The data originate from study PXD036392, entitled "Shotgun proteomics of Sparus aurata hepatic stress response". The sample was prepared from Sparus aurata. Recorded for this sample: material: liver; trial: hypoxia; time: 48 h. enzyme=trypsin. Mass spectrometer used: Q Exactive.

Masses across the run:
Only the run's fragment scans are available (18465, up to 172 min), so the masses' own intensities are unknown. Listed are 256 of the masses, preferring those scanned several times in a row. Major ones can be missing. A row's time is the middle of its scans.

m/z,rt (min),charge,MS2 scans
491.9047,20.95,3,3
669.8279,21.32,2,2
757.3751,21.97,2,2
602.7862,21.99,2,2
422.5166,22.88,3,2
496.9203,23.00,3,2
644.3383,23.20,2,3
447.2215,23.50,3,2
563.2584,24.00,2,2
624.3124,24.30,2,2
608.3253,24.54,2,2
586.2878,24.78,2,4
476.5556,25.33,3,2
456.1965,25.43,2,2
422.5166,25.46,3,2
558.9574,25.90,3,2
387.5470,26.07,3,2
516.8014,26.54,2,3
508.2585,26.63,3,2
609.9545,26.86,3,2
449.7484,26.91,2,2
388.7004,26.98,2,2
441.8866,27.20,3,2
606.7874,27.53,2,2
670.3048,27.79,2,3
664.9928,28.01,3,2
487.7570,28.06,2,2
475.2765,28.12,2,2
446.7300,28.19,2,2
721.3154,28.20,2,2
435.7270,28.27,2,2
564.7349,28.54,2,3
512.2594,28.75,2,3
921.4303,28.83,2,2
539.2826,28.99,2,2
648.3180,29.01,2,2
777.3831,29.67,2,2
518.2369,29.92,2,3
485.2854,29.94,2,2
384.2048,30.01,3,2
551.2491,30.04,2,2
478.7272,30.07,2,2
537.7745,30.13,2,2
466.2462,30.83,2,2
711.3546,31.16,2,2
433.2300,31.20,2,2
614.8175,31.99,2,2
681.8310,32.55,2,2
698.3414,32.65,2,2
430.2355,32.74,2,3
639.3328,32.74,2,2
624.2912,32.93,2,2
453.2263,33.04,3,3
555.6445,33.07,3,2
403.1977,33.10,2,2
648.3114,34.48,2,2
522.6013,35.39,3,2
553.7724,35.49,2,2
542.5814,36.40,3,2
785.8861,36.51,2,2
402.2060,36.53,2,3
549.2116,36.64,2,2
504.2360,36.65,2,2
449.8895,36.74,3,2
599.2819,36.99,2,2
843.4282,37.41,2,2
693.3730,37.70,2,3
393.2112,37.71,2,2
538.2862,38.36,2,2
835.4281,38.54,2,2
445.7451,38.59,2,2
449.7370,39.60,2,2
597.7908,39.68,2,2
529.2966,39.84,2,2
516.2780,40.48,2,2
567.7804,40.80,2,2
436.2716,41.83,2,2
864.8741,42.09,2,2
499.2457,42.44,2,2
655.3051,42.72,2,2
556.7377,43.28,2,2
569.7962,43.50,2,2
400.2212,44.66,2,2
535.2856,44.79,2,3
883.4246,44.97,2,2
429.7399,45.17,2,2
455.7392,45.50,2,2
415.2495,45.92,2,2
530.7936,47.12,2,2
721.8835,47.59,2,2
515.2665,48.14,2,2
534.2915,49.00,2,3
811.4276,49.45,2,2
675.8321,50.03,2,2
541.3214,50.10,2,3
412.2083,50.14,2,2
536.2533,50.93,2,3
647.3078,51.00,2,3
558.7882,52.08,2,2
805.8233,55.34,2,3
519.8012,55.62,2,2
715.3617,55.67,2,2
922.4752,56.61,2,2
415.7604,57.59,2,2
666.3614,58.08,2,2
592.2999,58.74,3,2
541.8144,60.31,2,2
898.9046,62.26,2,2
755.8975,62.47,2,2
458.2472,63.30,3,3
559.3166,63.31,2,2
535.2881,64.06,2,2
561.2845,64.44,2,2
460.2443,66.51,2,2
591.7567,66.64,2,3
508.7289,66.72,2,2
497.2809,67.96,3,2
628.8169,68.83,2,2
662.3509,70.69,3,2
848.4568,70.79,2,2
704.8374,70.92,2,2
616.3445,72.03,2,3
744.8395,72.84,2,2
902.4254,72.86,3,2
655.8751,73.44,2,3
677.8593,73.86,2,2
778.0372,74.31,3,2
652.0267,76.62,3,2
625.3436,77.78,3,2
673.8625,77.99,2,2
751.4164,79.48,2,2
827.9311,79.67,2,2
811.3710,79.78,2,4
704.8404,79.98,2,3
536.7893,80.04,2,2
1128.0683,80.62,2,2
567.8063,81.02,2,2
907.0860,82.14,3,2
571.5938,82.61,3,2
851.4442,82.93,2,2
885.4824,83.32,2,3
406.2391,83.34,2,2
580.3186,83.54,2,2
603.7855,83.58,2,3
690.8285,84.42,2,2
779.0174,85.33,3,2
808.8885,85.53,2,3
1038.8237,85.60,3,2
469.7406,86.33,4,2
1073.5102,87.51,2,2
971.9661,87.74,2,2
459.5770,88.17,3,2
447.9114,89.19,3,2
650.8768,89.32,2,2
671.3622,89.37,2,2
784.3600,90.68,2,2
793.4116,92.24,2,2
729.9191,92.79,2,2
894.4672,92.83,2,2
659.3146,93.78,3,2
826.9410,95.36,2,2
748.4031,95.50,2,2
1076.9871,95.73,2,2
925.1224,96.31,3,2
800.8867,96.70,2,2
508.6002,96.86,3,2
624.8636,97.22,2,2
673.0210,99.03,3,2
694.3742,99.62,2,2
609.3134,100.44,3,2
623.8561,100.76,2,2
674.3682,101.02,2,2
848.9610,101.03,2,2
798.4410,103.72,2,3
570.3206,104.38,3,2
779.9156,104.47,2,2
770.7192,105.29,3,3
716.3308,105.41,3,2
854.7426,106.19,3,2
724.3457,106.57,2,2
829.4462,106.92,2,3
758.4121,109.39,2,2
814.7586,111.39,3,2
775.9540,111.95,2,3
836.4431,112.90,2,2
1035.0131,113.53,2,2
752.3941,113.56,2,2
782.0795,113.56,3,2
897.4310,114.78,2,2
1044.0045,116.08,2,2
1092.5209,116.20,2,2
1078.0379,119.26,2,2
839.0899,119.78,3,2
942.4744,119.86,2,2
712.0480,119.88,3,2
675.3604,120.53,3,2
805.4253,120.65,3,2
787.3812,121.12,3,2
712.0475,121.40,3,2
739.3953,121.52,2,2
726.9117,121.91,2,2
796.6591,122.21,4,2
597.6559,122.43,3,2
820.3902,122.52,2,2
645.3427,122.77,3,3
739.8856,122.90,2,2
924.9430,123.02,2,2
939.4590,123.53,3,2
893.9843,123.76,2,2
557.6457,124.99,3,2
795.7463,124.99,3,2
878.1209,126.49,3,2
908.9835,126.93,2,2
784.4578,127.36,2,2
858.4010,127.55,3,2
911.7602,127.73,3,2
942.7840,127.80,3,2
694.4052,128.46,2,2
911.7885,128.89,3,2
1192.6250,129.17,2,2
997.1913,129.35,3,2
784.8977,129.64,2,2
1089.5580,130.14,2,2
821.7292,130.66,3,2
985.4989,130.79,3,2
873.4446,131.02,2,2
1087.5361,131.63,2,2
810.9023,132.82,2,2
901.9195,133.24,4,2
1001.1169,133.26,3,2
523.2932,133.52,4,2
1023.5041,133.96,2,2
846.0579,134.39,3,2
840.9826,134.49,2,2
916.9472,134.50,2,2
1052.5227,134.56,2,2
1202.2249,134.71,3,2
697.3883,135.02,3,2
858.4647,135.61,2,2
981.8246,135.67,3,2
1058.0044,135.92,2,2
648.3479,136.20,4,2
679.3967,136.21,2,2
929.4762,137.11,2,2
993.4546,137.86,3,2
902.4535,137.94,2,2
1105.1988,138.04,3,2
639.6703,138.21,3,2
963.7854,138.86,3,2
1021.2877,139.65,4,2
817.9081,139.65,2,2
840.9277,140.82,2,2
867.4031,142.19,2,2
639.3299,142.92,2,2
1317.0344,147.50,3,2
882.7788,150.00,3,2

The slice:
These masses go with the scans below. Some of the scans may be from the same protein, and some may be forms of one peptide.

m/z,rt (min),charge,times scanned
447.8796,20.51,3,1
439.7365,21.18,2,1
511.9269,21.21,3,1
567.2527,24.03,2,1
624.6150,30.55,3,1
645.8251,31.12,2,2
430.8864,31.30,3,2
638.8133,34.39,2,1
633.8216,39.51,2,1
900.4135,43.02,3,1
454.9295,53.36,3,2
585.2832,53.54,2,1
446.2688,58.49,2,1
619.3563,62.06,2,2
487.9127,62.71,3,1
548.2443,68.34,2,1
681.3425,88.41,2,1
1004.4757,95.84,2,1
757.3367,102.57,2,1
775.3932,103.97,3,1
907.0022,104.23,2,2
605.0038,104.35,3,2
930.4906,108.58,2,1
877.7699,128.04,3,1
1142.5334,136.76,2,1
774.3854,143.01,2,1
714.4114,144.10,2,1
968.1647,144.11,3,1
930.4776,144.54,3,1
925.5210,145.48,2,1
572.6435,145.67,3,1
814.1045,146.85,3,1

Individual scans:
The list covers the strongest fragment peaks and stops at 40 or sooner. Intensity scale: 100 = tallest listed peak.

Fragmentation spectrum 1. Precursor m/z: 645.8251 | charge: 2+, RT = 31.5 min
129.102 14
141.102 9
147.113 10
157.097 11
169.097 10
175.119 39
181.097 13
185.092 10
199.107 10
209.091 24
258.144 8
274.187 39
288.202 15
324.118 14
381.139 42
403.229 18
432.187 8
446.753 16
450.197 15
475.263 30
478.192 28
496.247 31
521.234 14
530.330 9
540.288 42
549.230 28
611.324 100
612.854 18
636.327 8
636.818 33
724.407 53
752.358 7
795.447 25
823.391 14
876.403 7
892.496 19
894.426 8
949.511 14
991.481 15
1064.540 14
Assignment: EPDGPALAHEVR (prob. 0.99)
Fragment matches:
141.10 → internal PA-28
169.10 → internal PA
175.12 → y1
199.11 → a2
209.09 → b2-18
274.19 → y2
324.12 → b3-18
381.14 → b4-18
403.23 → y3
446.75 → y8^2+
475.26 → y9^2+
478.19 → b5-18
540.29 → y4
549.23 → b6-18
611.32 → y5
636.82 → precursor-18^2+
724.41 → y6
795.45 → y7
892.50 → y8
949.51 → y9
1064.54 → y10

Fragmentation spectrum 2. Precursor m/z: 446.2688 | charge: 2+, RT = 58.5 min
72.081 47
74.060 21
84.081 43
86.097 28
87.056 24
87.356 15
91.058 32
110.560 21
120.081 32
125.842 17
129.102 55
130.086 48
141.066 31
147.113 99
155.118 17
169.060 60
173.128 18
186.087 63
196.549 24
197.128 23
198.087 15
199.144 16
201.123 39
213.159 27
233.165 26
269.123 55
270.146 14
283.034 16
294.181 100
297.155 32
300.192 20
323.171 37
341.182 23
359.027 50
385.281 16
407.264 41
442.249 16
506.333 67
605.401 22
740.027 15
Assignment: ANTVVLFK (prob. 0.99)
Fragment matches:
72.08 → imm V
74.06 → imm T
84.08 → imm K-17
86.10 → imm L/I
87.06 → imm N
120.08 → imm F
129.10 → y1-18
130.09 → y1-17
147.11 → y1
169.06 → b2-17
173.13 → internal TV-28
186.09 → b2
199.14 → internal VV
201.12 → internal TV
213.16 → internal VL
269.12 → b3-18
294.18 → y2
300.19 → internal TVV
407.26 → y3
506.33 → y4
605.40 → y5

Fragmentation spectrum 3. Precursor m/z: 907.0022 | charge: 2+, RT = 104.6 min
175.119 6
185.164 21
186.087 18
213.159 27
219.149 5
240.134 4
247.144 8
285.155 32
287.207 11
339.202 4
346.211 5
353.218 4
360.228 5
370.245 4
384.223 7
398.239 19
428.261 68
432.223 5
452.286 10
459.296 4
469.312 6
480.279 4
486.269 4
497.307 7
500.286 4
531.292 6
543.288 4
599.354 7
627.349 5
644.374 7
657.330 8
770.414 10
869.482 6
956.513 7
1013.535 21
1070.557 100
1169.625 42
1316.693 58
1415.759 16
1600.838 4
Assignment: LVGQVFVGGSVINDGPVR (prob. 0.99)
Fragment matches:
175.12 → y1
185.16 → a2
186.09 → internal GQ
213.16 → b2
219.15 → internal VF-28
247.14 → internal VF
285.16 → internal VGQ
346.21 → internal VFV
370.25 → a4
384.22 → internal VGQV
398.24 → b4
428.26 → y4
432.22 → internal GQVF
469.31 → a5
480.28 → b5-17
497.31 → b5
543.29 → y5
627.35 → b6-17
644.37 → b6
657.33 → y6
770.41 → y7
869.48 → y8
956.51 → y9
1013.54 → y10
1070.56 → y11
1169.63 → y12
1316.69 → y13
1415.76 → y14
1600.84 → y16

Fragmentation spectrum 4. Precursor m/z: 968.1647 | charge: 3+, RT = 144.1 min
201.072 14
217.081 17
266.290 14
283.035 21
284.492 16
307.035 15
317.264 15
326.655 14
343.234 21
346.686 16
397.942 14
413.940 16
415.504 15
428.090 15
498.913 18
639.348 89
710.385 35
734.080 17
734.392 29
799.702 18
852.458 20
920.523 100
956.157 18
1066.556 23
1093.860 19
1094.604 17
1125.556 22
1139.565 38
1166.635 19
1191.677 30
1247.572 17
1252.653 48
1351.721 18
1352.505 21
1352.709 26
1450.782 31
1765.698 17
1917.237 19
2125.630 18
Assignment: TPNQLNLAVDVGC[Carbamidomethyl]GSGQGTIPLAPFFTK (prob. 0.90)
Fragment matches:
346.69 → y6-18^2+
639.35 → y5
710.39 → y6
852.46 → b8
920.52 → y8
1066.56 → b10
1191.68 → y11
1352.71 → y26^2+

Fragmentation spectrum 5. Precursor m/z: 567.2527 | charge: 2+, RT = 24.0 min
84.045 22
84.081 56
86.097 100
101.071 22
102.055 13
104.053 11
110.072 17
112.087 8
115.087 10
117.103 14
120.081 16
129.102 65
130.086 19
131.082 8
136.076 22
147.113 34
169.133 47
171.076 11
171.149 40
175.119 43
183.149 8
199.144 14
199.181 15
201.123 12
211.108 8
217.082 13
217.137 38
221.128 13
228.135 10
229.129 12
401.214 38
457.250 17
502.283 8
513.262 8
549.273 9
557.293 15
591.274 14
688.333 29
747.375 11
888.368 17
Assignment: no confident match

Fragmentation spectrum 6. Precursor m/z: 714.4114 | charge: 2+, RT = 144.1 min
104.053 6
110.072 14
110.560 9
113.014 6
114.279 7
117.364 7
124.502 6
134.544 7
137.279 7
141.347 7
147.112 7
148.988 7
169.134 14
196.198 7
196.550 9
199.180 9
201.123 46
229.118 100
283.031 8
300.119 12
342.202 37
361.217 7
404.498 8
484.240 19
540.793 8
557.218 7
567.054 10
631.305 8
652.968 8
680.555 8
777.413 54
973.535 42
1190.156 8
Assignment: DLLLPVPSDLAFK (prob. 0.90)
Fragment matches:
147.11 → y1
201.12 → a2
229.12 → b2
300.12 → internal PSD
342.20 → b3
484.24 → internal PSDLA
631.31 → internal PSDLAF
777.41 → y7
973.54 → y9

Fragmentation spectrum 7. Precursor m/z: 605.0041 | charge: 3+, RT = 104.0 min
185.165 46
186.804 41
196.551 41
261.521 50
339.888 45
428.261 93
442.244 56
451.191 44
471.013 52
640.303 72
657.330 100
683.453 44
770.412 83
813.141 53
Same neutral mass as scan 3, at another charge. Shared peaks include that scan's y4, y6 and y7.
Assignment: LVGQVFVGGSVINDGPVR (prob. 0.60); another sequence or form (prob. 0.40)
Fragment matches:
185.17 → a2
428.26 → y4
640.30 → y6-17
657.33 → y6
770.41 → y7

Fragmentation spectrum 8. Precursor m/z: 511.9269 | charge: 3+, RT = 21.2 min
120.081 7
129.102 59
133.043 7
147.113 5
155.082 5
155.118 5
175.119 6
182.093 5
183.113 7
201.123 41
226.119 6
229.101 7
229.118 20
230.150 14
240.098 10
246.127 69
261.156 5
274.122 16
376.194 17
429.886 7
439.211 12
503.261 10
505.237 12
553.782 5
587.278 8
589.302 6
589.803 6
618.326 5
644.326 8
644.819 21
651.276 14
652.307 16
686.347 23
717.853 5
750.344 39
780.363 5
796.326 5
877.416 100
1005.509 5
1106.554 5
Assignment: VEQATKPQFESGGR (prob. 0.99)
Fragment matches:
120.08 → imm F
175.12 → y1
201.12 → a2
226.12 → internal PQ
229.12 → b2
230.15 → internal TK
376.19 → y4
439.21 → y8^2+
503.26 → y9^2+
505.24 → y5
553.78 → y10^2+
589.30 → y11^2+
589.80 → y11^2+ iso1
644.33 → y12-18^2+
644.82 → y12-17^2+
652.31 → y6
717.85 → y13^2+
780.36 → y7
877.42 → y8
1005.51 → y9
1106.55 → y10

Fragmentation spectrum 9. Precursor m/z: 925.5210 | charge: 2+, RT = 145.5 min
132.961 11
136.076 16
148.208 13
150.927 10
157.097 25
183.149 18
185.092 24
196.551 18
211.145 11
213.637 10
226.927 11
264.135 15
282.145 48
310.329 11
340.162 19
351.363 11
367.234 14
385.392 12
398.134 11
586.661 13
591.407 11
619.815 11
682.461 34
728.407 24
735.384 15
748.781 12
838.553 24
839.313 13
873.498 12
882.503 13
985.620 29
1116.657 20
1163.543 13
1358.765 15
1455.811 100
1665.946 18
Assignment: SPPLPNQMFGVPLALLR (prob. 0.99)
Fragment matches:
157.10 → a2
183.15 → internal PL-28
185.09 → b2
211.15 → internal PL
264.14 → b3-18
282.15 → b3
340.16 → internal PNQ
367.23 → internal GVPL
682.46 → y6
728.41 → y13^2+
838.55 → y8
873.50 → y16-17^2+
985.62 → y9
1116.66 → y10
1358.77 → y12
1455.81 → y13
1665.95 → y15

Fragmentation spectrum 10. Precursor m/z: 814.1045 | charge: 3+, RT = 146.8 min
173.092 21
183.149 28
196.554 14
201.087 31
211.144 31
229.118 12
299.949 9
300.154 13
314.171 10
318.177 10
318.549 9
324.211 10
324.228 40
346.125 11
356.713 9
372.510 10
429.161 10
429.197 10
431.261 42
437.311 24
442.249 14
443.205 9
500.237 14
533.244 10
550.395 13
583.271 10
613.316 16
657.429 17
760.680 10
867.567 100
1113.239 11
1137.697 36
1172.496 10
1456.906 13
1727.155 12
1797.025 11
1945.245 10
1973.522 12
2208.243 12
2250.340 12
Assignment: AELDALMTDETIGNVPILILGNK (prob. 0.90)
Fragment matches:
173.09 → a2
183.15 → internal PI-28
201.09 → b2
211.14 → internal PI
229.12 → internal LD
300.15 → internal LDA
314.17 → b3
318.18 → y3
324.23 → internal PIL
346.13 → internal TDE
429.20 → b4
431.26 → y4
437.31 → internal PILI
500.24 → b5
550.40 → internal PILIL
613.32 → b6
657.43 → y6
867.57 → y8
1137.70 → y11

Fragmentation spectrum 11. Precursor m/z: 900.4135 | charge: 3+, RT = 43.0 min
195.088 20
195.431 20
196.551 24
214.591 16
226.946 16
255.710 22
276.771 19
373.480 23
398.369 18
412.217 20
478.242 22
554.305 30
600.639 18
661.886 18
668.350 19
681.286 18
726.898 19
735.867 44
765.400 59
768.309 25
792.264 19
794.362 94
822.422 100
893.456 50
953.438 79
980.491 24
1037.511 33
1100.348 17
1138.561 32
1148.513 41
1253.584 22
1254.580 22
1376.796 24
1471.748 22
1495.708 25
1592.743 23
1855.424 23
Assignment: GHP[Oxidation]GLQGMP[Oxidation]GPSGPSGDTGSAGPNGPAGPR (prob. 0.35); another sequence or form (prob. 0.65)
Fragment matches:
195.09 → b2
412.22 → internal P[Oxidation]GLQ
478.24 → b5
554.31 → y6
668.35 → y7
765.40 → y8
794.36 → b8
822.42 → y9
893.46 → y10
953.44 → y22^2+
980.49 → y11
1037.51 → y12
1138.56 → y13
1148.51 → b12
1253.58 → y14
1254.58 → y14 iso1

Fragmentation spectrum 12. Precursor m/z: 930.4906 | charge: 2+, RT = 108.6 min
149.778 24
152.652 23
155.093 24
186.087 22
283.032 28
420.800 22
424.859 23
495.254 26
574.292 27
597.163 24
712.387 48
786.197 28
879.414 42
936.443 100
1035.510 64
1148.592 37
Assignment: LLDEAGLLVGPGTEYGQK (prob. 0.90)
Fragment matches:
186.09 → internal GQ
495.25 → y4
712.39 → b7
879.41 → y8
936.44 → y9
1035.51 → y10
1148.59 → y11

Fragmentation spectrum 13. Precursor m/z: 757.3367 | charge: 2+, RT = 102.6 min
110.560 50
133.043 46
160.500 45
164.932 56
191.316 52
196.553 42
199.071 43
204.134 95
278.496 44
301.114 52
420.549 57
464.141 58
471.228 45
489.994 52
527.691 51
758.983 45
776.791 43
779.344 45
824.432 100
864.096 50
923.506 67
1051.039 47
Assignment: EGDC[Carbamidomethyl]EVC[Carbamidomethyl]LSFLGK (prob. 0.90)
Fragment matches:
133.04 → imm C(cam)
204.13 → y2
824.43 → y7
923.51 → y8

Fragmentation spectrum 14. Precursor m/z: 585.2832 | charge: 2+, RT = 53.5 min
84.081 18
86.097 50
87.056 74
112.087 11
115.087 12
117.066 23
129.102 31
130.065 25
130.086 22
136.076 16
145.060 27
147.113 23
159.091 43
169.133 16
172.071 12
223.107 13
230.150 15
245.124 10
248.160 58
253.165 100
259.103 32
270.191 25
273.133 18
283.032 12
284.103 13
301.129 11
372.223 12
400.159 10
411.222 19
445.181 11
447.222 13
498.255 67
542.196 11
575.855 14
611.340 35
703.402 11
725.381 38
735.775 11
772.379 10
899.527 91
Assignment: SGNWNISYTK (prob. 0.99)
Fragment matches:
84.08 → imm K-17
86.10 → imm L/I
87.06 → imm N
117.07 → a2
129.10 → y1-18
130.09 → y1-17
136.08 → imm Y
145.06 → b2
147.11 → y1
159.09 → imm W
172.07 → internal GN
230.15 → y2-18
248.16 → y2
259.10 → b3
273.13 → internal NW-28
301.13 → internal NW
411.22 → y3
445.18 → b4
498.26 → y4
542.20 → b5-17
611.34 → y5
725.38 → y6

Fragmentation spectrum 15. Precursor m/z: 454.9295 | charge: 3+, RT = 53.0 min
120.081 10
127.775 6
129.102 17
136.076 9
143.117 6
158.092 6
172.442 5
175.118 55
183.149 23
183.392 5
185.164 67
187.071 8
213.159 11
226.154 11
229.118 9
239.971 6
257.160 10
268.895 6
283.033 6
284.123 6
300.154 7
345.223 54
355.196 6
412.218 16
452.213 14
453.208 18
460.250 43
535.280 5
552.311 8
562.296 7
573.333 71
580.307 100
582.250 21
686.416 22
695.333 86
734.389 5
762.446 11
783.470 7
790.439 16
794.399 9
Assignment: KPEGPAPIIDAVR (prob. 0.99)
Fragment matches:
158.09 → y1-17
175.12 → y1
187.07 → internal EG
226.15 → b2
229.12 → internal ID
257.16 → y2-17
284.12 → internal PEG
300.15 → internal IDA
345.22 → y3
355.20 → b3
412.22 → b4
452.21 → internal PEGPA
460.25 → y4
552.31 → a6
562.30 → b6-18
573.33 → y5
580.31 → b6
686.42 → y6
762.45 → a8
783.47 → y7
790.44 → b8

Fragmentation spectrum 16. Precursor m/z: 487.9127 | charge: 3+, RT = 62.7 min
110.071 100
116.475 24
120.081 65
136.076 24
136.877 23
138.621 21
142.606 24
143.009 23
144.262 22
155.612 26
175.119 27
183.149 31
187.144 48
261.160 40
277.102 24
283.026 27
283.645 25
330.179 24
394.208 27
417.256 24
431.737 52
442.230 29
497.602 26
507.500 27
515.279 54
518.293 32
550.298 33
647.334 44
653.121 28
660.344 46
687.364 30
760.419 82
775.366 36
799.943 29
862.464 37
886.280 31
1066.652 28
Assignment: RIFNEDHDLFR (prob. 0.99)
Fragment matches:
110.07 → imm H
120.08 → imm F
175.12 → y1
417.26 → b3
550.30 → y4
660.34 → b5
687.36 → y5
775.37 → b6

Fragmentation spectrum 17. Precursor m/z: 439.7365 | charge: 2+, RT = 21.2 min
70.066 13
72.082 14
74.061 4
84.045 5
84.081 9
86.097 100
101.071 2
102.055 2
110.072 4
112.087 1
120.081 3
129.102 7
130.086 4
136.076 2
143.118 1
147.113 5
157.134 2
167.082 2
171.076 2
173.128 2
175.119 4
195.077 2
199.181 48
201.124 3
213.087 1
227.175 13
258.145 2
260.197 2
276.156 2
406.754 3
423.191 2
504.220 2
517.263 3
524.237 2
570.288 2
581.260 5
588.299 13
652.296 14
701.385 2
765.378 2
Assignment: LLAGTM[Oxidation]EK (prob. 0.99)
Fragment matches:
74.06 → imm T
84.05 → imm E-18
84.08 → imm K-17
86.10 → imm L/I
102.06 → imm E
129.10 → y1-18
130.09 → y1-17
147.11 → y1
199.18 → a2
227.18 → b2
258.15 → y2-18
276.16 → y2
423.19 → y3
517.26 → y5-64
524.24 → y4
581.26 → y5
588.30 → y6-64
652.30 → y6
701.39 → y7-64
765.38 → y7

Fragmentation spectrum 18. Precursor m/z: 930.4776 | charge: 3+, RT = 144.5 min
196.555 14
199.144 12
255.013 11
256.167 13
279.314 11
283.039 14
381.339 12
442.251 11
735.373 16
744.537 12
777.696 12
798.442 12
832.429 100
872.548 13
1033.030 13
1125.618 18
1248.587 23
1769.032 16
Assignment: VVGTDISLAQLEMALTNSNPPNVSYR (prob. 0.60); another sequence or form (prob. 0.40)
Fragment matches:
199.14 → b2
256.17 → b3
735.37 → y6
832.43 → y7
1248.59 → y11

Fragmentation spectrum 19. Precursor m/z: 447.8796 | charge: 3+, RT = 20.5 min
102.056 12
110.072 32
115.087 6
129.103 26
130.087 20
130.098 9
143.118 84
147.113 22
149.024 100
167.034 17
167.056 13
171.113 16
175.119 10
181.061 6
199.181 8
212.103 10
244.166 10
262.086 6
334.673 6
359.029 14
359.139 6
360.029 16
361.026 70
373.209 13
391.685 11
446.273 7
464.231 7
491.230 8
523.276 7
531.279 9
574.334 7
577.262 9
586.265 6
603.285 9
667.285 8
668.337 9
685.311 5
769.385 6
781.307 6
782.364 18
Assignment: GLEDSATHGTPEK (prob. 0.99)
Fragment matches:
102.06 → imm E
110.07 → imm H
129.10 → y1-18
130.09 → y1-17
143.12 → a2
147.11 → y1
171.11 → b2
334.67 → y6^2+
373.21 → y3
464.23 → y9^2+
531.28 → y5
577.26 → y11-18^2+
586.27 → y11^2+
668.34 → y6
769.39 → y7

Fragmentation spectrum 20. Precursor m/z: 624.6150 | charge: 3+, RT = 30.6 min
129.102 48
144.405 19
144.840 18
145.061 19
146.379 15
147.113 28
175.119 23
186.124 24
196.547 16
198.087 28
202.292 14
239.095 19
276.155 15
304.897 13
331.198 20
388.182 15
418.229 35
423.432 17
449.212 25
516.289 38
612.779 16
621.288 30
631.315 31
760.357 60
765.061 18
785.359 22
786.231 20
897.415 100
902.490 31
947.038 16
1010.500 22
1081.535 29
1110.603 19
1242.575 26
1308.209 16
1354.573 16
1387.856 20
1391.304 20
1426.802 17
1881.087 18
Assignment: GSASDNVC[Carbamidomethyl]AIHEDAAQAR (prob. 0.99)
Fragment matches:
145.06 → b2
175.12 → y1
198.09 → b3-18
449.21 → y8^2+
516.29 → y5
612.78 → y11-17^2+
621.29 → y11^2+
631.32 → y6
760.36 → y7
785.36 → y14^2+
897.42 → y8
1010.50 → y9
1081.54 → y10

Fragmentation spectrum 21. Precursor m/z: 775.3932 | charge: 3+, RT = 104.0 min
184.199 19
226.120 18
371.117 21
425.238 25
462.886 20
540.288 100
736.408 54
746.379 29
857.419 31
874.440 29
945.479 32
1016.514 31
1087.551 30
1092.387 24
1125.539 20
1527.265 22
Assignment: RTGPGAPVLDSADAAAQFIDSHK (prob. 0.90)
Fragment matches:
226.12 → internal PGA
425.24 → internal PVLD
540.29 → b6
736.41 → b8
746.38 → y6
857.42 → y7-17
874.44 → y7
945.48 → y8
1016.51 → y9
1087.55 → y10

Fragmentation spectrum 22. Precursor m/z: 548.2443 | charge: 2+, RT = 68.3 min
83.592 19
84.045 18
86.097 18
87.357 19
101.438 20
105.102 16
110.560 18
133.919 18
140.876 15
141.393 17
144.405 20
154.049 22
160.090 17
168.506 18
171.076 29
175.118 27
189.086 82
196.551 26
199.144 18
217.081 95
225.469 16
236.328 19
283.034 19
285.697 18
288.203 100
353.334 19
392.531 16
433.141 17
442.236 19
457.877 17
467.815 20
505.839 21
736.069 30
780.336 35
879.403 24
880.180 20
Assignment: SEVDMMDIR (prob. 0.99)
Fragment matches:
84.05 → imm E-18
86.10 → imm L/I
175.12 → y1
189.09 → a2
217.08 → b2
288.20 → y2
780.34 → y6
879.40 → y7

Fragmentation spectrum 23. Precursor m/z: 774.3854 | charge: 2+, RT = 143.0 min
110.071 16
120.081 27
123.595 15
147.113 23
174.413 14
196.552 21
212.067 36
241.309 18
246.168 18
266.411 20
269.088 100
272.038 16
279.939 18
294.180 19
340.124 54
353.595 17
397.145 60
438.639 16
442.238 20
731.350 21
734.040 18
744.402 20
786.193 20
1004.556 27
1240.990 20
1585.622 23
Assignment: N[Ammonia-loss]NGAGFFLEHLAFK (prob. 0.35); NN[Ammonia-loss]GAGFFLEHLAFK (prob. 0.35); another sequence or form (prob. 0.30)
Too few site-determining ions to place the modification firmly.
Fragment matches (first sequence):
110.07 → imm H
120.08 → imm F
147.11 → y1
212.07 → b2
269.09 → b3
294.18 → y2
340.12 → b4
397.15 → b5
744.40 → y6
1004.56 → y8

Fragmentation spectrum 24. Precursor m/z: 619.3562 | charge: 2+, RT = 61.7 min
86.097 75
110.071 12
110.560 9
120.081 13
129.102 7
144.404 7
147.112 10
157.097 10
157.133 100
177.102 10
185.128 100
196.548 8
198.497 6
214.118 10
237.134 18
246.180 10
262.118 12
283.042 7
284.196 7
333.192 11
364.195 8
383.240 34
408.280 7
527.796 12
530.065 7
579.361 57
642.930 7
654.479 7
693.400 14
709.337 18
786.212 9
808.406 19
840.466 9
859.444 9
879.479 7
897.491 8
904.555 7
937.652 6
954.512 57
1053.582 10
Assignment: ALVGGFNPVHVK (prob. 0.99)
Fragment matches:
86.10 → imm L/I
110.07 → imm H
120.08 → imm F
129.10 → y1-18
147.11 → y1
157.10 → internal VG
157.13 → a2
185.13 → b2
214.12 → internal VGG
237.13 → internal VH
246.18 → y2
262.12 → internal FN
284.20 → b3
383.24 → y3
579.36 → y5
693.40 → y6
840.47 → y7
897.49 → y8
954.51 → y9
1053.58 → y10

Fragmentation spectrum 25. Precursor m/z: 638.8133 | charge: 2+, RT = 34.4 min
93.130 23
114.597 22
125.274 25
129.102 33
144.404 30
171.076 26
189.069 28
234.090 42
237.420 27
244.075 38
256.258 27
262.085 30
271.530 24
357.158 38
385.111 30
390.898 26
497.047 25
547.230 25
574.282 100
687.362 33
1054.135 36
Assignment: C[Carbamidomethyl]TITNLPENSK (prob. 0.90)
Fragment matches:
129.10 → y1-18
234.09 → a2
244.08 → b2-18
262.09 → b2
357.16 → b3-18
574.28 → y5
687.36 → y6

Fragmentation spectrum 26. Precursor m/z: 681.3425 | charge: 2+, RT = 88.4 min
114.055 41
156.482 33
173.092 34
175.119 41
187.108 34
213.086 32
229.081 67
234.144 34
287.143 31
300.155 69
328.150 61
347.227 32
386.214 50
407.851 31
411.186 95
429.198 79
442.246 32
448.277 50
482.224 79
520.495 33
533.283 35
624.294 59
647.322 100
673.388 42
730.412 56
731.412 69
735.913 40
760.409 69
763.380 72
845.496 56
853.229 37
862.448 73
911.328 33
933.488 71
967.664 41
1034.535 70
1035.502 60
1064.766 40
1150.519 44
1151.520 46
Assignment: [Acetyl]-ADVTAVDEATLSK (prob. 0.99)
Fragment matches:
114.06 → b1
173.09 → internal TA
229.08 → b2
234.14 → y2
300.16 → a3
328.15 → b3
347.23 → y3
411.19 → b4-18
429.20 → b4
448.28 → y4
482.22 → b5-18
763.38 → y7
862.45 → y8
933.49 → y9
1034.54 → y10

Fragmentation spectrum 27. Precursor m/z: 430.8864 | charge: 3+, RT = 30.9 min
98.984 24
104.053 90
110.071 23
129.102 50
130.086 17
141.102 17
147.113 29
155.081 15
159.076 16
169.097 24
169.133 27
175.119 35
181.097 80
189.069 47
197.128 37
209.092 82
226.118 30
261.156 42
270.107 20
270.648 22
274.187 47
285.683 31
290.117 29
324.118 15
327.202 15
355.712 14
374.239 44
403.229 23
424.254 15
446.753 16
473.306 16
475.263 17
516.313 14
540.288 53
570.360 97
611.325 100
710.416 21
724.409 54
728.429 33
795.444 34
The same neutral mass as scan 1, at another charge. Recurring here: that scan's y2, y3, y4, y5, y6, y7, y8^2+ and y9^2+.
Assignment: EPDGPALAHEVR (prob. 0.99)
Fragment matches:
110.07 → imm H
175.12 → y1
209.09 → b2-18
226.12 → internal GPA
270.11 → internal PDG
270.65 → y4^2+
274.19 → y2
324.12 → b3-18
403.23 → y3
446.75 → y8^2+
475.26 → y9^2+
540.29 → y4
611.33 → y5
724.41 → y6
795.44 → y7
Probable second peptide in the scan: MGTPVLNK [z=2] - y1 147.11, b2 189.07, y2 261.16, b3 290.12, y3 374.24, y4 473.31, y5 570.36, y7 728.43

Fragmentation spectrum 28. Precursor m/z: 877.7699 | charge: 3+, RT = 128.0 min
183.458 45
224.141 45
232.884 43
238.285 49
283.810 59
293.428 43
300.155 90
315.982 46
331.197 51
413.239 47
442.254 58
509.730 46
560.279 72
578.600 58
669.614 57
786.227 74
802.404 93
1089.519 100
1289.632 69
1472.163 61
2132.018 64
Assignment: AVELLSEVVQNC[Carbamidomethyl]SLSEAEIEQQR (prob. 0.90)
Fragment matches:
300.16 → b3
413.24 → b4
560.28 → y4
802.40 → y6
1089.52 → y9
1289.63 → y11

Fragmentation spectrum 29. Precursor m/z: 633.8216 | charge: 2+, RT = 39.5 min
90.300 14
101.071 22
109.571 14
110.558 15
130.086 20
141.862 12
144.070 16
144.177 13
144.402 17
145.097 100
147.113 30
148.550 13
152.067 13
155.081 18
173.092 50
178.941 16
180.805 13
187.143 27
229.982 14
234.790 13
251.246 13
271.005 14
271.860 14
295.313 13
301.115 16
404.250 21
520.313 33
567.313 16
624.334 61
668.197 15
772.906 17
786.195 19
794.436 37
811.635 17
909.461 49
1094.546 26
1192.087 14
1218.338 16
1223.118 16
Assignment: TAGQDGLGYTGVK (prob. 0.99)
Fragment matches:
101.07 → imm Q
130.09 → y1-17
145.10 → a2
147.11 → y1
155.08 → b2-18
173.09 → b2
301.12 → internal GQD
404.25 → y4
567.31 → y5
624.33 → y6
794.44 → y8
909.46 → y9
1094.55 → y11

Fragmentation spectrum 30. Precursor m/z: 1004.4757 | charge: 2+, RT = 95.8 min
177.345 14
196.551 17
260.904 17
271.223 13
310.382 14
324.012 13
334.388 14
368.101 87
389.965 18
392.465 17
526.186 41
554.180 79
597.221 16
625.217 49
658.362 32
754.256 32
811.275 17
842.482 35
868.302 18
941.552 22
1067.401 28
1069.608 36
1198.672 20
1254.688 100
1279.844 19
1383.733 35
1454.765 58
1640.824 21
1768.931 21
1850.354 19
Assignment: C[Pyro-carbamidomethyl]SHWAEGGAGAVALGQAVQR (prob. 0.70); another sequence or form (prob. 0.30)
Fragment matches:
368.10 → b3
526.19 → a4
554.18 → b4
597.22 → a5
625.22 → b5
658.36 → y6
754.26 → b6
811.28 → b7
842.48 → y8
868.30 → b8
941.55 → y9
1067.40 → b11
1069.61 → y11
1254.69 → y14
1383.73 → y15
1454.77 → y16

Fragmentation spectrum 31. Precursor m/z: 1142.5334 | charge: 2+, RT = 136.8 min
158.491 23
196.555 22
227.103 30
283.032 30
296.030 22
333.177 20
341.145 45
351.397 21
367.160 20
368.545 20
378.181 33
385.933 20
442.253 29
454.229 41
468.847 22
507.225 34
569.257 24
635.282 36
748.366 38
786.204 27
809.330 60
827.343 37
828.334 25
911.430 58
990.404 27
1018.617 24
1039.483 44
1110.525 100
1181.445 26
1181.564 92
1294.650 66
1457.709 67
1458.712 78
Assignment: EEDPENLYLAAQYLQEC[Carbamidomethyl]AK (prob. 0.90)
Fragment matches:
227.10 → internal PE
341.15 → internal PEN
378.18 → y3
454.23 → internal PENL
507.23 → y4
635.28 → y5
748.37 → y6
809.33 → b7-18
827.34 → b7
911.43 → y7
990.40 → b8
1039.48 → y8
1110.53 → y9
1181.56 → y10
1294.65 → y11
1457.71 → y12
1458.71 → y12 iso1

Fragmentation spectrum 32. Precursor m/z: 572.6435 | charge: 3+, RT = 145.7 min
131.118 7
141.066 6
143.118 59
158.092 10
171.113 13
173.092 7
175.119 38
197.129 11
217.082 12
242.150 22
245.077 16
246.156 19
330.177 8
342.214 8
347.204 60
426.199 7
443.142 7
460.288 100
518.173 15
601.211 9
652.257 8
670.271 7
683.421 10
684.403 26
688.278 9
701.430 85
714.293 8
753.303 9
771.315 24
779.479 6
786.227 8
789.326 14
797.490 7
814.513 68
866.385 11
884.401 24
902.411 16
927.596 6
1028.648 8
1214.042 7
Assignment: GLGTDEDTILQLLTAR (prob. 0.99)
Fragment matches:
143.12 → a2
158.09 → y1-17
171.11 → b2
173.09 → internal TA
175.12 → y1
217.08 → internal TD
242.15 → internal LQ
245.08 → internal DE
246.16 → y2
330.18 → y3-17
342.21 → y6-18^2+
347.20 → y3
426.20 → b5-18
460.29 → y4
670.27 → b7-18
683.42 → y6-18
684.40 → y6-17
688.28 → b7
701.43 → y6
771.32 → b8-18
789.33 → b8
797.49 → y7-17
814.51 → y7
884.40 → b9-18
902.41 → b9
927.60 → y8
1028.65 → y9

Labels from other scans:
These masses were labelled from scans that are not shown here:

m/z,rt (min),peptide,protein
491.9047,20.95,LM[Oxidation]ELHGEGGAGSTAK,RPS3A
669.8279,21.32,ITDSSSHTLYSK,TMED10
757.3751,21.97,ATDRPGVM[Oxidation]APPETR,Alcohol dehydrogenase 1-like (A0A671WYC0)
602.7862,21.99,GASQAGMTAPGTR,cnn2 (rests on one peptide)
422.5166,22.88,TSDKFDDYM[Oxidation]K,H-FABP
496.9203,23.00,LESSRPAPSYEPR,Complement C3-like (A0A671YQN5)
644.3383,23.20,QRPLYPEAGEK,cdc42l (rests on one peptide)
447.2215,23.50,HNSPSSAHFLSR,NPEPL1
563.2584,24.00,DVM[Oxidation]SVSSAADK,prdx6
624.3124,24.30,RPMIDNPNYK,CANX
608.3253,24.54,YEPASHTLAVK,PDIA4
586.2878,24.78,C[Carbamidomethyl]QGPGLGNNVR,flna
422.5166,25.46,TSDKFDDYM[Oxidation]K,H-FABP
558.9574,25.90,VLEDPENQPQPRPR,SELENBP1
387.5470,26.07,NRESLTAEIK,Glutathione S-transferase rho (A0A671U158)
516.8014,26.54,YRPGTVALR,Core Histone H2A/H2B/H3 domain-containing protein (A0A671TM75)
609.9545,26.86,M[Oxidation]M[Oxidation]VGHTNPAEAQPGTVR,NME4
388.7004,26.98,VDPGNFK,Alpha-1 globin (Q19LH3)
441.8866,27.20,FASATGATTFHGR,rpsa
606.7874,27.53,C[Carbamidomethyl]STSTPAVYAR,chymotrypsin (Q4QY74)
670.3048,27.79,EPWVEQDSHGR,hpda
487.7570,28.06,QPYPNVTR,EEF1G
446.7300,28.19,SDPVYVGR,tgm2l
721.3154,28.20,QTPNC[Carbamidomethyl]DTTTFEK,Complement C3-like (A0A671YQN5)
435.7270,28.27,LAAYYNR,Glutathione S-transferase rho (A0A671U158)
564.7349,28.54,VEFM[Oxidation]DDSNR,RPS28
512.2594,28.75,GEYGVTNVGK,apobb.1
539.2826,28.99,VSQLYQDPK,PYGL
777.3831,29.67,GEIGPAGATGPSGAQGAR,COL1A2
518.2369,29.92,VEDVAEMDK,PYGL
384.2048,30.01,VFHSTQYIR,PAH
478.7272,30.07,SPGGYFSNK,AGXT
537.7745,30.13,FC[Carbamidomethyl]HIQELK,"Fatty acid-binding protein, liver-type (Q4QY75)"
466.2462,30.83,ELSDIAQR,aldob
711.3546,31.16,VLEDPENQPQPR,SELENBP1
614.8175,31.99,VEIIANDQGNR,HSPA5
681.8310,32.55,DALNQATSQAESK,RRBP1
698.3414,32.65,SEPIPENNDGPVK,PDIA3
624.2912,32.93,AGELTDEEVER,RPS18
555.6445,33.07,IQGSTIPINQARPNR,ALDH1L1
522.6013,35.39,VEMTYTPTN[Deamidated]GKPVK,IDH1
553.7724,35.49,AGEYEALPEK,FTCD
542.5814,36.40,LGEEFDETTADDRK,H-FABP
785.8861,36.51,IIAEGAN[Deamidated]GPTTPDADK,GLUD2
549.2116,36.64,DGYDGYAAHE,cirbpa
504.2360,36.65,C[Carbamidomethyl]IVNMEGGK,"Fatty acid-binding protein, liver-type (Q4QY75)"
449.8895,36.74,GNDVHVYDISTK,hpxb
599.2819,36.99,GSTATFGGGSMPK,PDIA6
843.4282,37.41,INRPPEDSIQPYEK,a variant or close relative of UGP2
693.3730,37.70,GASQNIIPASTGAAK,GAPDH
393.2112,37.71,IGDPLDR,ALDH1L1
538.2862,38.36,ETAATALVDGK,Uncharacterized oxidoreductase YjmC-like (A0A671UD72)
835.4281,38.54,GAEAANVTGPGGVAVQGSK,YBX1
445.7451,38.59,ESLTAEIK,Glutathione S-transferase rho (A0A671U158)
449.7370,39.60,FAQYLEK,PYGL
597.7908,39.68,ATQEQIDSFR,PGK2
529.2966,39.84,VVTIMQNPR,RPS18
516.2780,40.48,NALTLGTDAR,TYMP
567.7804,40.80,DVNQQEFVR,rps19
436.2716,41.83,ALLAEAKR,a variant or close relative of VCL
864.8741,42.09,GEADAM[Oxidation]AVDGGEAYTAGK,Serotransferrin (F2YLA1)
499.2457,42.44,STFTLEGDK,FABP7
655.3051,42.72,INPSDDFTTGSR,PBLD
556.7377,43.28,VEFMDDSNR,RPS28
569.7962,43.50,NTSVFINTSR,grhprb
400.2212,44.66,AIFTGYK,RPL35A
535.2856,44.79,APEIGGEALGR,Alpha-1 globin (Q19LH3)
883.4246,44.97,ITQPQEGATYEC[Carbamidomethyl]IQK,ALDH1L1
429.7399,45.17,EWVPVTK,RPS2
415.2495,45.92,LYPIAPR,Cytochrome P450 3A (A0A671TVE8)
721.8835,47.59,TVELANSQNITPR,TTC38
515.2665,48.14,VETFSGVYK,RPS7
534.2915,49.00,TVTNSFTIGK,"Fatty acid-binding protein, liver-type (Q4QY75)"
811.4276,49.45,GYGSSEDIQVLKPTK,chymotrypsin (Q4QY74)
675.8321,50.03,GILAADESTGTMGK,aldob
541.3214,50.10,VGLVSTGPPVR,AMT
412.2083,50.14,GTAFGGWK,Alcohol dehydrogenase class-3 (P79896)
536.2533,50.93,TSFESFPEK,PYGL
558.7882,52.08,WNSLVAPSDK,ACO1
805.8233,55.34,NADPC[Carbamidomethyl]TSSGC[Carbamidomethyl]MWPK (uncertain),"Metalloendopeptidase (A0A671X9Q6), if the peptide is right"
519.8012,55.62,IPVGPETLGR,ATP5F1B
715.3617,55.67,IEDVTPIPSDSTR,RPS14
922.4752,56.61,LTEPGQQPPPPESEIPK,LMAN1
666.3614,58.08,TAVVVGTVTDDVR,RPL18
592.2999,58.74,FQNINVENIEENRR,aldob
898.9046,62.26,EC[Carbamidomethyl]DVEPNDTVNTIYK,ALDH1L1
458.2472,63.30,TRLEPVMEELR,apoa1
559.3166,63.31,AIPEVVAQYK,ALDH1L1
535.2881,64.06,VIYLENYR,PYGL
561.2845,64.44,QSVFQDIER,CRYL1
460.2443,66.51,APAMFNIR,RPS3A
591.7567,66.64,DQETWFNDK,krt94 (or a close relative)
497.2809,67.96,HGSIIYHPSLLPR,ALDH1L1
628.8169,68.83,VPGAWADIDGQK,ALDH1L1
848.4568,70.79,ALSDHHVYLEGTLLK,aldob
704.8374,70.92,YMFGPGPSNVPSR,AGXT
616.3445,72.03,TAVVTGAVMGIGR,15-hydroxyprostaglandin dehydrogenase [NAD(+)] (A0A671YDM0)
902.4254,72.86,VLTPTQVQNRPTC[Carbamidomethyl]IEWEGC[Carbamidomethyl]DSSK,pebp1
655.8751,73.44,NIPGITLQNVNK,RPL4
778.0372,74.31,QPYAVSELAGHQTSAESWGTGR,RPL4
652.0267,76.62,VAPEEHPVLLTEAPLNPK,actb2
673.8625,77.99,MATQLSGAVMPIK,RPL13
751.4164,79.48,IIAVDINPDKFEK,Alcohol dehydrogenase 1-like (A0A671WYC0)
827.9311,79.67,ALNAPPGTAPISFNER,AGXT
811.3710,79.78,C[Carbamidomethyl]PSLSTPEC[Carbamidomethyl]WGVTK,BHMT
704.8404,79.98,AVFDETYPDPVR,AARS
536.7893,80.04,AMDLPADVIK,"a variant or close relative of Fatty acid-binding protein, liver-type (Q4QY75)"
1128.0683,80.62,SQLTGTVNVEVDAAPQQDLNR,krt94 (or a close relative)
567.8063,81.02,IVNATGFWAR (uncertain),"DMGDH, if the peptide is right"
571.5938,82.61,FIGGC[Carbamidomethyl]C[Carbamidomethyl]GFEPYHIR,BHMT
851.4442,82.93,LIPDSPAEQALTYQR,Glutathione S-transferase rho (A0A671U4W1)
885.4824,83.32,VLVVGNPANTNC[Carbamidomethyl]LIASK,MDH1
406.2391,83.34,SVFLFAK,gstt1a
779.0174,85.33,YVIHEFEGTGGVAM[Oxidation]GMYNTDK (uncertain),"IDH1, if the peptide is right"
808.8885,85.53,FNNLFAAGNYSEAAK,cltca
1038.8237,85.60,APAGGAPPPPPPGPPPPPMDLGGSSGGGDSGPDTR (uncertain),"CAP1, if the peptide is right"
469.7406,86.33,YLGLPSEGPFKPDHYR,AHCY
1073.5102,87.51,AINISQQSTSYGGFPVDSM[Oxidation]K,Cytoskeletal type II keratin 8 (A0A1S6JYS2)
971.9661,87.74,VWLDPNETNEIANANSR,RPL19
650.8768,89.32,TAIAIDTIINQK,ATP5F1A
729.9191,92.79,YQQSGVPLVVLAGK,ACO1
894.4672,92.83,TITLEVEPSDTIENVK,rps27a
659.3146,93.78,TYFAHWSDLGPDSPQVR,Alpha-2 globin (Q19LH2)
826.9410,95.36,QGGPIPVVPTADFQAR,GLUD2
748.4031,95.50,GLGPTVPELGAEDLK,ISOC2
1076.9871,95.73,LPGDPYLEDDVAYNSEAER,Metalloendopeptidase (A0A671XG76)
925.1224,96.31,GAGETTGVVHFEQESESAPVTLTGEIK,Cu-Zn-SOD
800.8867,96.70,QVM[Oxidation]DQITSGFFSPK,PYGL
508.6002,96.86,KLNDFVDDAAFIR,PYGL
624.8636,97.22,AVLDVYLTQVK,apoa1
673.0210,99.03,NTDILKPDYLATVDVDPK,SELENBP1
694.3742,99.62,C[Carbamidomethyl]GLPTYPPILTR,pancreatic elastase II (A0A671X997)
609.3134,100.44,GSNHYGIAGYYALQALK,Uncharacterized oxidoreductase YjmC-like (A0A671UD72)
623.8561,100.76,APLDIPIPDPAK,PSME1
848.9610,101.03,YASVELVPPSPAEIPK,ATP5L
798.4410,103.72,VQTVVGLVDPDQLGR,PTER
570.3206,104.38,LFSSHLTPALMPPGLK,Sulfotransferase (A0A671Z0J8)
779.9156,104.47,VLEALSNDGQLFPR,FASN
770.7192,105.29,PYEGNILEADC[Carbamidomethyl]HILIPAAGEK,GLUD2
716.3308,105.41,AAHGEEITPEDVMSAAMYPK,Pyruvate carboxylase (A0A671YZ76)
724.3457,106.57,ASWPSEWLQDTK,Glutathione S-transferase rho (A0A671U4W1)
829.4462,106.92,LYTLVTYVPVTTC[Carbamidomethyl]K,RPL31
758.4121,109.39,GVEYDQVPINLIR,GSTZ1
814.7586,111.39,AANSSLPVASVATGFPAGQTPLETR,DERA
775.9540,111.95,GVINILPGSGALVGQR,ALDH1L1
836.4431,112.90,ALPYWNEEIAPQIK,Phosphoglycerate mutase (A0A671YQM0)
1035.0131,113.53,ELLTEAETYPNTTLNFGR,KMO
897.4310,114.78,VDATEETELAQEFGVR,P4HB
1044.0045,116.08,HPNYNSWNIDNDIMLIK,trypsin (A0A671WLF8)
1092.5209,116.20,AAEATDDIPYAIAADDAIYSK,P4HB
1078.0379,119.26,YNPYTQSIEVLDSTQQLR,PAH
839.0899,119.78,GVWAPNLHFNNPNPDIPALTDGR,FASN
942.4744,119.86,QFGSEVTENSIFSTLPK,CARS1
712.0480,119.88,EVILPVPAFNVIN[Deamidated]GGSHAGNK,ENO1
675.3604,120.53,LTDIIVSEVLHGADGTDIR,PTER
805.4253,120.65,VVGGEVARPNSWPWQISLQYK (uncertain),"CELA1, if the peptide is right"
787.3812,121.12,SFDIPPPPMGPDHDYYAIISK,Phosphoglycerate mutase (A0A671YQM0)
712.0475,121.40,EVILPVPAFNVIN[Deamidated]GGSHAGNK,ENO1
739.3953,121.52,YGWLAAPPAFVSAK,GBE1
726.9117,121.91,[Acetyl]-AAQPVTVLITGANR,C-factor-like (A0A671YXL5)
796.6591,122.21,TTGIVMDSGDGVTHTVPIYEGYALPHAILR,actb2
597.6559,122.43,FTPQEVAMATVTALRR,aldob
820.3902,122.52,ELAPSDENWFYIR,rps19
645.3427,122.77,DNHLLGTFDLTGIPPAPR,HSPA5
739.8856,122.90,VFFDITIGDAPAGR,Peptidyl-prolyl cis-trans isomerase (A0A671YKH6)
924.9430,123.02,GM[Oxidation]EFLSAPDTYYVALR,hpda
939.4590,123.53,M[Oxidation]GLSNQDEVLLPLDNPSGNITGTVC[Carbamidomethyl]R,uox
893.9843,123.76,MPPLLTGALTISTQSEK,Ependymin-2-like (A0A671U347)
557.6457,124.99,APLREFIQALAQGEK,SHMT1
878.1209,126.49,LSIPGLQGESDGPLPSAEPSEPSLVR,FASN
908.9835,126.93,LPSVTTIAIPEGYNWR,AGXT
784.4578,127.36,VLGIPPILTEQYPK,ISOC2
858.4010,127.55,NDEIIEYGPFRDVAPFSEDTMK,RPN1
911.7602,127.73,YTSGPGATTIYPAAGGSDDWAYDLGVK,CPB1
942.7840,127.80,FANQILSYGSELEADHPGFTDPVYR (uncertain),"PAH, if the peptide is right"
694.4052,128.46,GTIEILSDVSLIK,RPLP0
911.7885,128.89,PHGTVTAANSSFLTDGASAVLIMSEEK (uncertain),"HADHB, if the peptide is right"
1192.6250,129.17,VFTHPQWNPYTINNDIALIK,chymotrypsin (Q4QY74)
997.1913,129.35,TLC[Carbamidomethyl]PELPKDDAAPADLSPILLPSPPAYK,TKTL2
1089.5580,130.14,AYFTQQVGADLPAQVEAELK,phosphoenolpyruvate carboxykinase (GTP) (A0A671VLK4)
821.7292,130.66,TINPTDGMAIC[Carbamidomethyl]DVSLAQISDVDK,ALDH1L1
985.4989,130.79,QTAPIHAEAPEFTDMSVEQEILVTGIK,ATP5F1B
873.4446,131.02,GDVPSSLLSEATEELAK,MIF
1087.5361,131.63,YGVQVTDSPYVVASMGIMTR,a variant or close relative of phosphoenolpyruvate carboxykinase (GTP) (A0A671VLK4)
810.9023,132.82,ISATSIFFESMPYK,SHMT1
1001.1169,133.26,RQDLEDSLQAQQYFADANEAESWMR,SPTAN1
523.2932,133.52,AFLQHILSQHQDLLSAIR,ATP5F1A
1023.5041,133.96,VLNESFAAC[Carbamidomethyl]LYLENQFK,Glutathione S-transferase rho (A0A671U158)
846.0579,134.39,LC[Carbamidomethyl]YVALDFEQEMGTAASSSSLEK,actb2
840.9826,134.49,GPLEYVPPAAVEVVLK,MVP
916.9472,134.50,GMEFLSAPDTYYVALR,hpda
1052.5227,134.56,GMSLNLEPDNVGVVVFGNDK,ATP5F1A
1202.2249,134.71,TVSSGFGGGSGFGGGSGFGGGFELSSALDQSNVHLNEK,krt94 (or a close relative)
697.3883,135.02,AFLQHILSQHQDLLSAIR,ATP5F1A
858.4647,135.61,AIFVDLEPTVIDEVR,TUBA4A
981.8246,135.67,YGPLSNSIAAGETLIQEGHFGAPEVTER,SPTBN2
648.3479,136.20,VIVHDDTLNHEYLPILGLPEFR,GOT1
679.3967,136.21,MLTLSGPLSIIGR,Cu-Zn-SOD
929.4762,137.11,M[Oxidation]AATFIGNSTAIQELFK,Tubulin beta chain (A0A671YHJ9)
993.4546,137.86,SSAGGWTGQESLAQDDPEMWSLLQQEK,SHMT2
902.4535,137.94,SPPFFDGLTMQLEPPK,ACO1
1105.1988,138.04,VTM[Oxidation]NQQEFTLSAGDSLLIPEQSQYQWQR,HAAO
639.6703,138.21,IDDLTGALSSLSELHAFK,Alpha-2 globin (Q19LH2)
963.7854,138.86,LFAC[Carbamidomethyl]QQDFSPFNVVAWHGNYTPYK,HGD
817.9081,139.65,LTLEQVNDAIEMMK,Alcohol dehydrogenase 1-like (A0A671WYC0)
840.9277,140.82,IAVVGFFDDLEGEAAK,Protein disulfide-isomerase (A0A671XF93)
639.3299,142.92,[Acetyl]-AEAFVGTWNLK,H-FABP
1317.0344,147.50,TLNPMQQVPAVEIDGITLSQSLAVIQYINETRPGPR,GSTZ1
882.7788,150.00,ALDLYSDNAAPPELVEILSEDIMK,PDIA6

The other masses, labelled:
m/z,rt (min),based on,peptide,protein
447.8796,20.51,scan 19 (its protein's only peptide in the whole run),GLEDSATHGTPEK,DAPL1 (rests on one peptide)
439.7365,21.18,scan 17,LLAGTM[Oxidation]EK,RGN
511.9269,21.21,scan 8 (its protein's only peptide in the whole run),VEQATKPQFESGGR,rbmx (rests on one peptide)
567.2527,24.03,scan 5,unlabelled,-
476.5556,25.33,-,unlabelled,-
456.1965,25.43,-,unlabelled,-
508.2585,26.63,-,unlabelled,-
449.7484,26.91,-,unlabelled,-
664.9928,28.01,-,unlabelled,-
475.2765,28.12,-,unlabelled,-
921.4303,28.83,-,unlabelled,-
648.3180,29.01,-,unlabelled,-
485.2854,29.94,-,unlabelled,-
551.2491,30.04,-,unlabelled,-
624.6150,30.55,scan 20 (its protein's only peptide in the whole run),GSASDNVC[Carbamidomethyl]AIHEDAAQAR,Cystatin-C-like (A0A671YRD3) (rests on one peptide)
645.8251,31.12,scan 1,EPDGPALAHEVR,SELENBP1
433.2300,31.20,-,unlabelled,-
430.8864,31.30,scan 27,EPDGPALAHEVR,SELENBP1
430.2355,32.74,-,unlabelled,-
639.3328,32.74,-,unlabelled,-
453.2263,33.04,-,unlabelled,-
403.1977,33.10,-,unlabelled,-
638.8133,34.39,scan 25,C[Carbamidomethyl]TITNLPENSK,QARS1
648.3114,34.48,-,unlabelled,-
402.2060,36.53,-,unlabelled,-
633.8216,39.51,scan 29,TAGQDGLGYTGVK,a variant or close relative of lys
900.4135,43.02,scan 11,GHP[Oxidation]GLQGMP[Oxidation]GPSGPSGDTGSAGPNGPAGPR (only a guess),"COL1A2, if the peptide is right"
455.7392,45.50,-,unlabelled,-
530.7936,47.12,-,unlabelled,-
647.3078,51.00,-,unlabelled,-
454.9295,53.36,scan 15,KPEGPAPIIDAVR,RPL27A
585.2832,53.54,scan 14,SGNWNISYTK,MTHFD1
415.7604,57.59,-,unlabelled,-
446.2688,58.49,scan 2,ANTVVLFK,Protein disulfide-isomerase (A0A671XF93)
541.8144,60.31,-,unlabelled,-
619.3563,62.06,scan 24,ALVGGFNPVHVK,SELENBP1
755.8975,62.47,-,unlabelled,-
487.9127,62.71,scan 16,RIFNEDHDLFR,ACADL
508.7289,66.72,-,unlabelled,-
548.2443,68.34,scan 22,SEVDMMDIR,ANXA5
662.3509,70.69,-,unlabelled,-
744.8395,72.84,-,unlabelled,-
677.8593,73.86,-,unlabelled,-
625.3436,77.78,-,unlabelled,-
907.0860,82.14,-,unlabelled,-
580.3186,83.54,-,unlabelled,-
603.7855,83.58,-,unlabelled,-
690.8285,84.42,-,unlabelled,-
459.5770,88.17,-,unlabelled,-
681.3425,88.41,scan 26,[Acetyl]-ADVTAVDEATLSK,KARS1
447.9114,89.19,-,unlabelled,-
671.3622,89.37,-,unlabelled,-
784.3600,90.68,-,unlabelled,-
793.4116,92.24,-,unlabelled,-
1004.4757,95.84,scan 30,C[Pyro-carbamidomethyl]SHWAEGGAGAVALGQAVQR (uncertain),"MTHFD1, if the peptide is right"
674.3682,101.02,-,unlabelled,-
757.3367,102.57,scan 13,EGDC[Carbamidomethyl]EVC[Carbamidomethyl]LSFLGK,MANF
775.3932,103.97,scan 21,RTGPGAPVLDSADAAAQFIDSHK,Protein disulfide-isomerase (A0A671XF93)
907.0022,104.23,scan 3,LVGQVFVGGSVINDGPVR,SELENBP1
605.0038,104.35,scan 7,LVGQVFVGGSVINDGPVR (uncertain),"SELENBP1, if the peptide is right"
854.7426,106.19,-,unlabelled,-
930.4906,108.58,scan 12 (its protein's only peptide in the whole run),LLDEAGLLVGPGTEYGQK,alanine transaminase (A0A671Y7B2) (rests on one peptide)
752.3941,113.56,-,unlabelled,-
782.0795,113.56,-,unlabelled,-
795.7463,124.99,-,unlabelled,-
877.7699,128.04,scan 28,AVELLSEVVQNC[Carbamidomethyl]SLSEAEIEQQR,UQCRC1
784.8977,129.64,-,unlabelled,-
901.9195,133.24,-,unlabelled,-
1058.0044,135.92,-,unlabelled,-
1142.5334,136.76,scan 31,EEDPENLYLAAQYLQEC[Carbamidomethyl]AK,Interferon-induced protein with tetratricopeptide repeats 1-like (A0A671URK2)
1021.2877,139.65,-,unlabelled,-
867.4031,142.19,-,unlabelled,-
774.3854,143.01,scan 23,N[Ammonia-loss]NGAGFFLEHLAFK (only a guess),"UQCRC1, if the peptide is right"
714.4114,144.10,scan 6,DLLLPVPSDLAFK,Peroxisomal succinyl-coenzyme A thioesterase-like (A0A671YKR2)
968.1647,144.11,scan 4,TPNQLNLAVDVGC[Carbamidomethyl]GSGQGTIPLAPFFTK,Si:ch211-93g23.2 (A0A671Y8Z8)
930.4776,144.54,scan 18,VVGTDISLAQLEMALTNSNPPNVSYR (uncertain),"Si:ch211-93g23.2 (A0A671Y8Z8), if the peptide is right"
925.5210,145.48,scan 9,SPPLPNQMFGVPLALLR,ARHGAP1
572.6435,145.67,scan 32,GLGTDEDTILQLLTAR,ANXA5
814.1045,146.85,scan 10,AELDALMTDETIGNVPILILGNK,sar1b

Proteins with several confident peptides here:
- Scans 1, 3, 24 and 27: 3 peptides of Methanethiol oxidase (SELENBP1, A0A671U4Y0). These scans cover residues 209-220, 333-350 and 437-448 of its 460 residues. Scan 7 may belong here too.
- Scans 2 and 21: 2 peptides of Protein disulfide-isomerase (LOC115582785, A0A671XF93). These scans cover residues 179-201 and 247-254 of its 604 residues.
- Scans 22 and 32: 2 peptides of Annexin (ANXA5, A0A671YXJ0). These scans cover residues 28-43 and 273-281 of its 317 residues.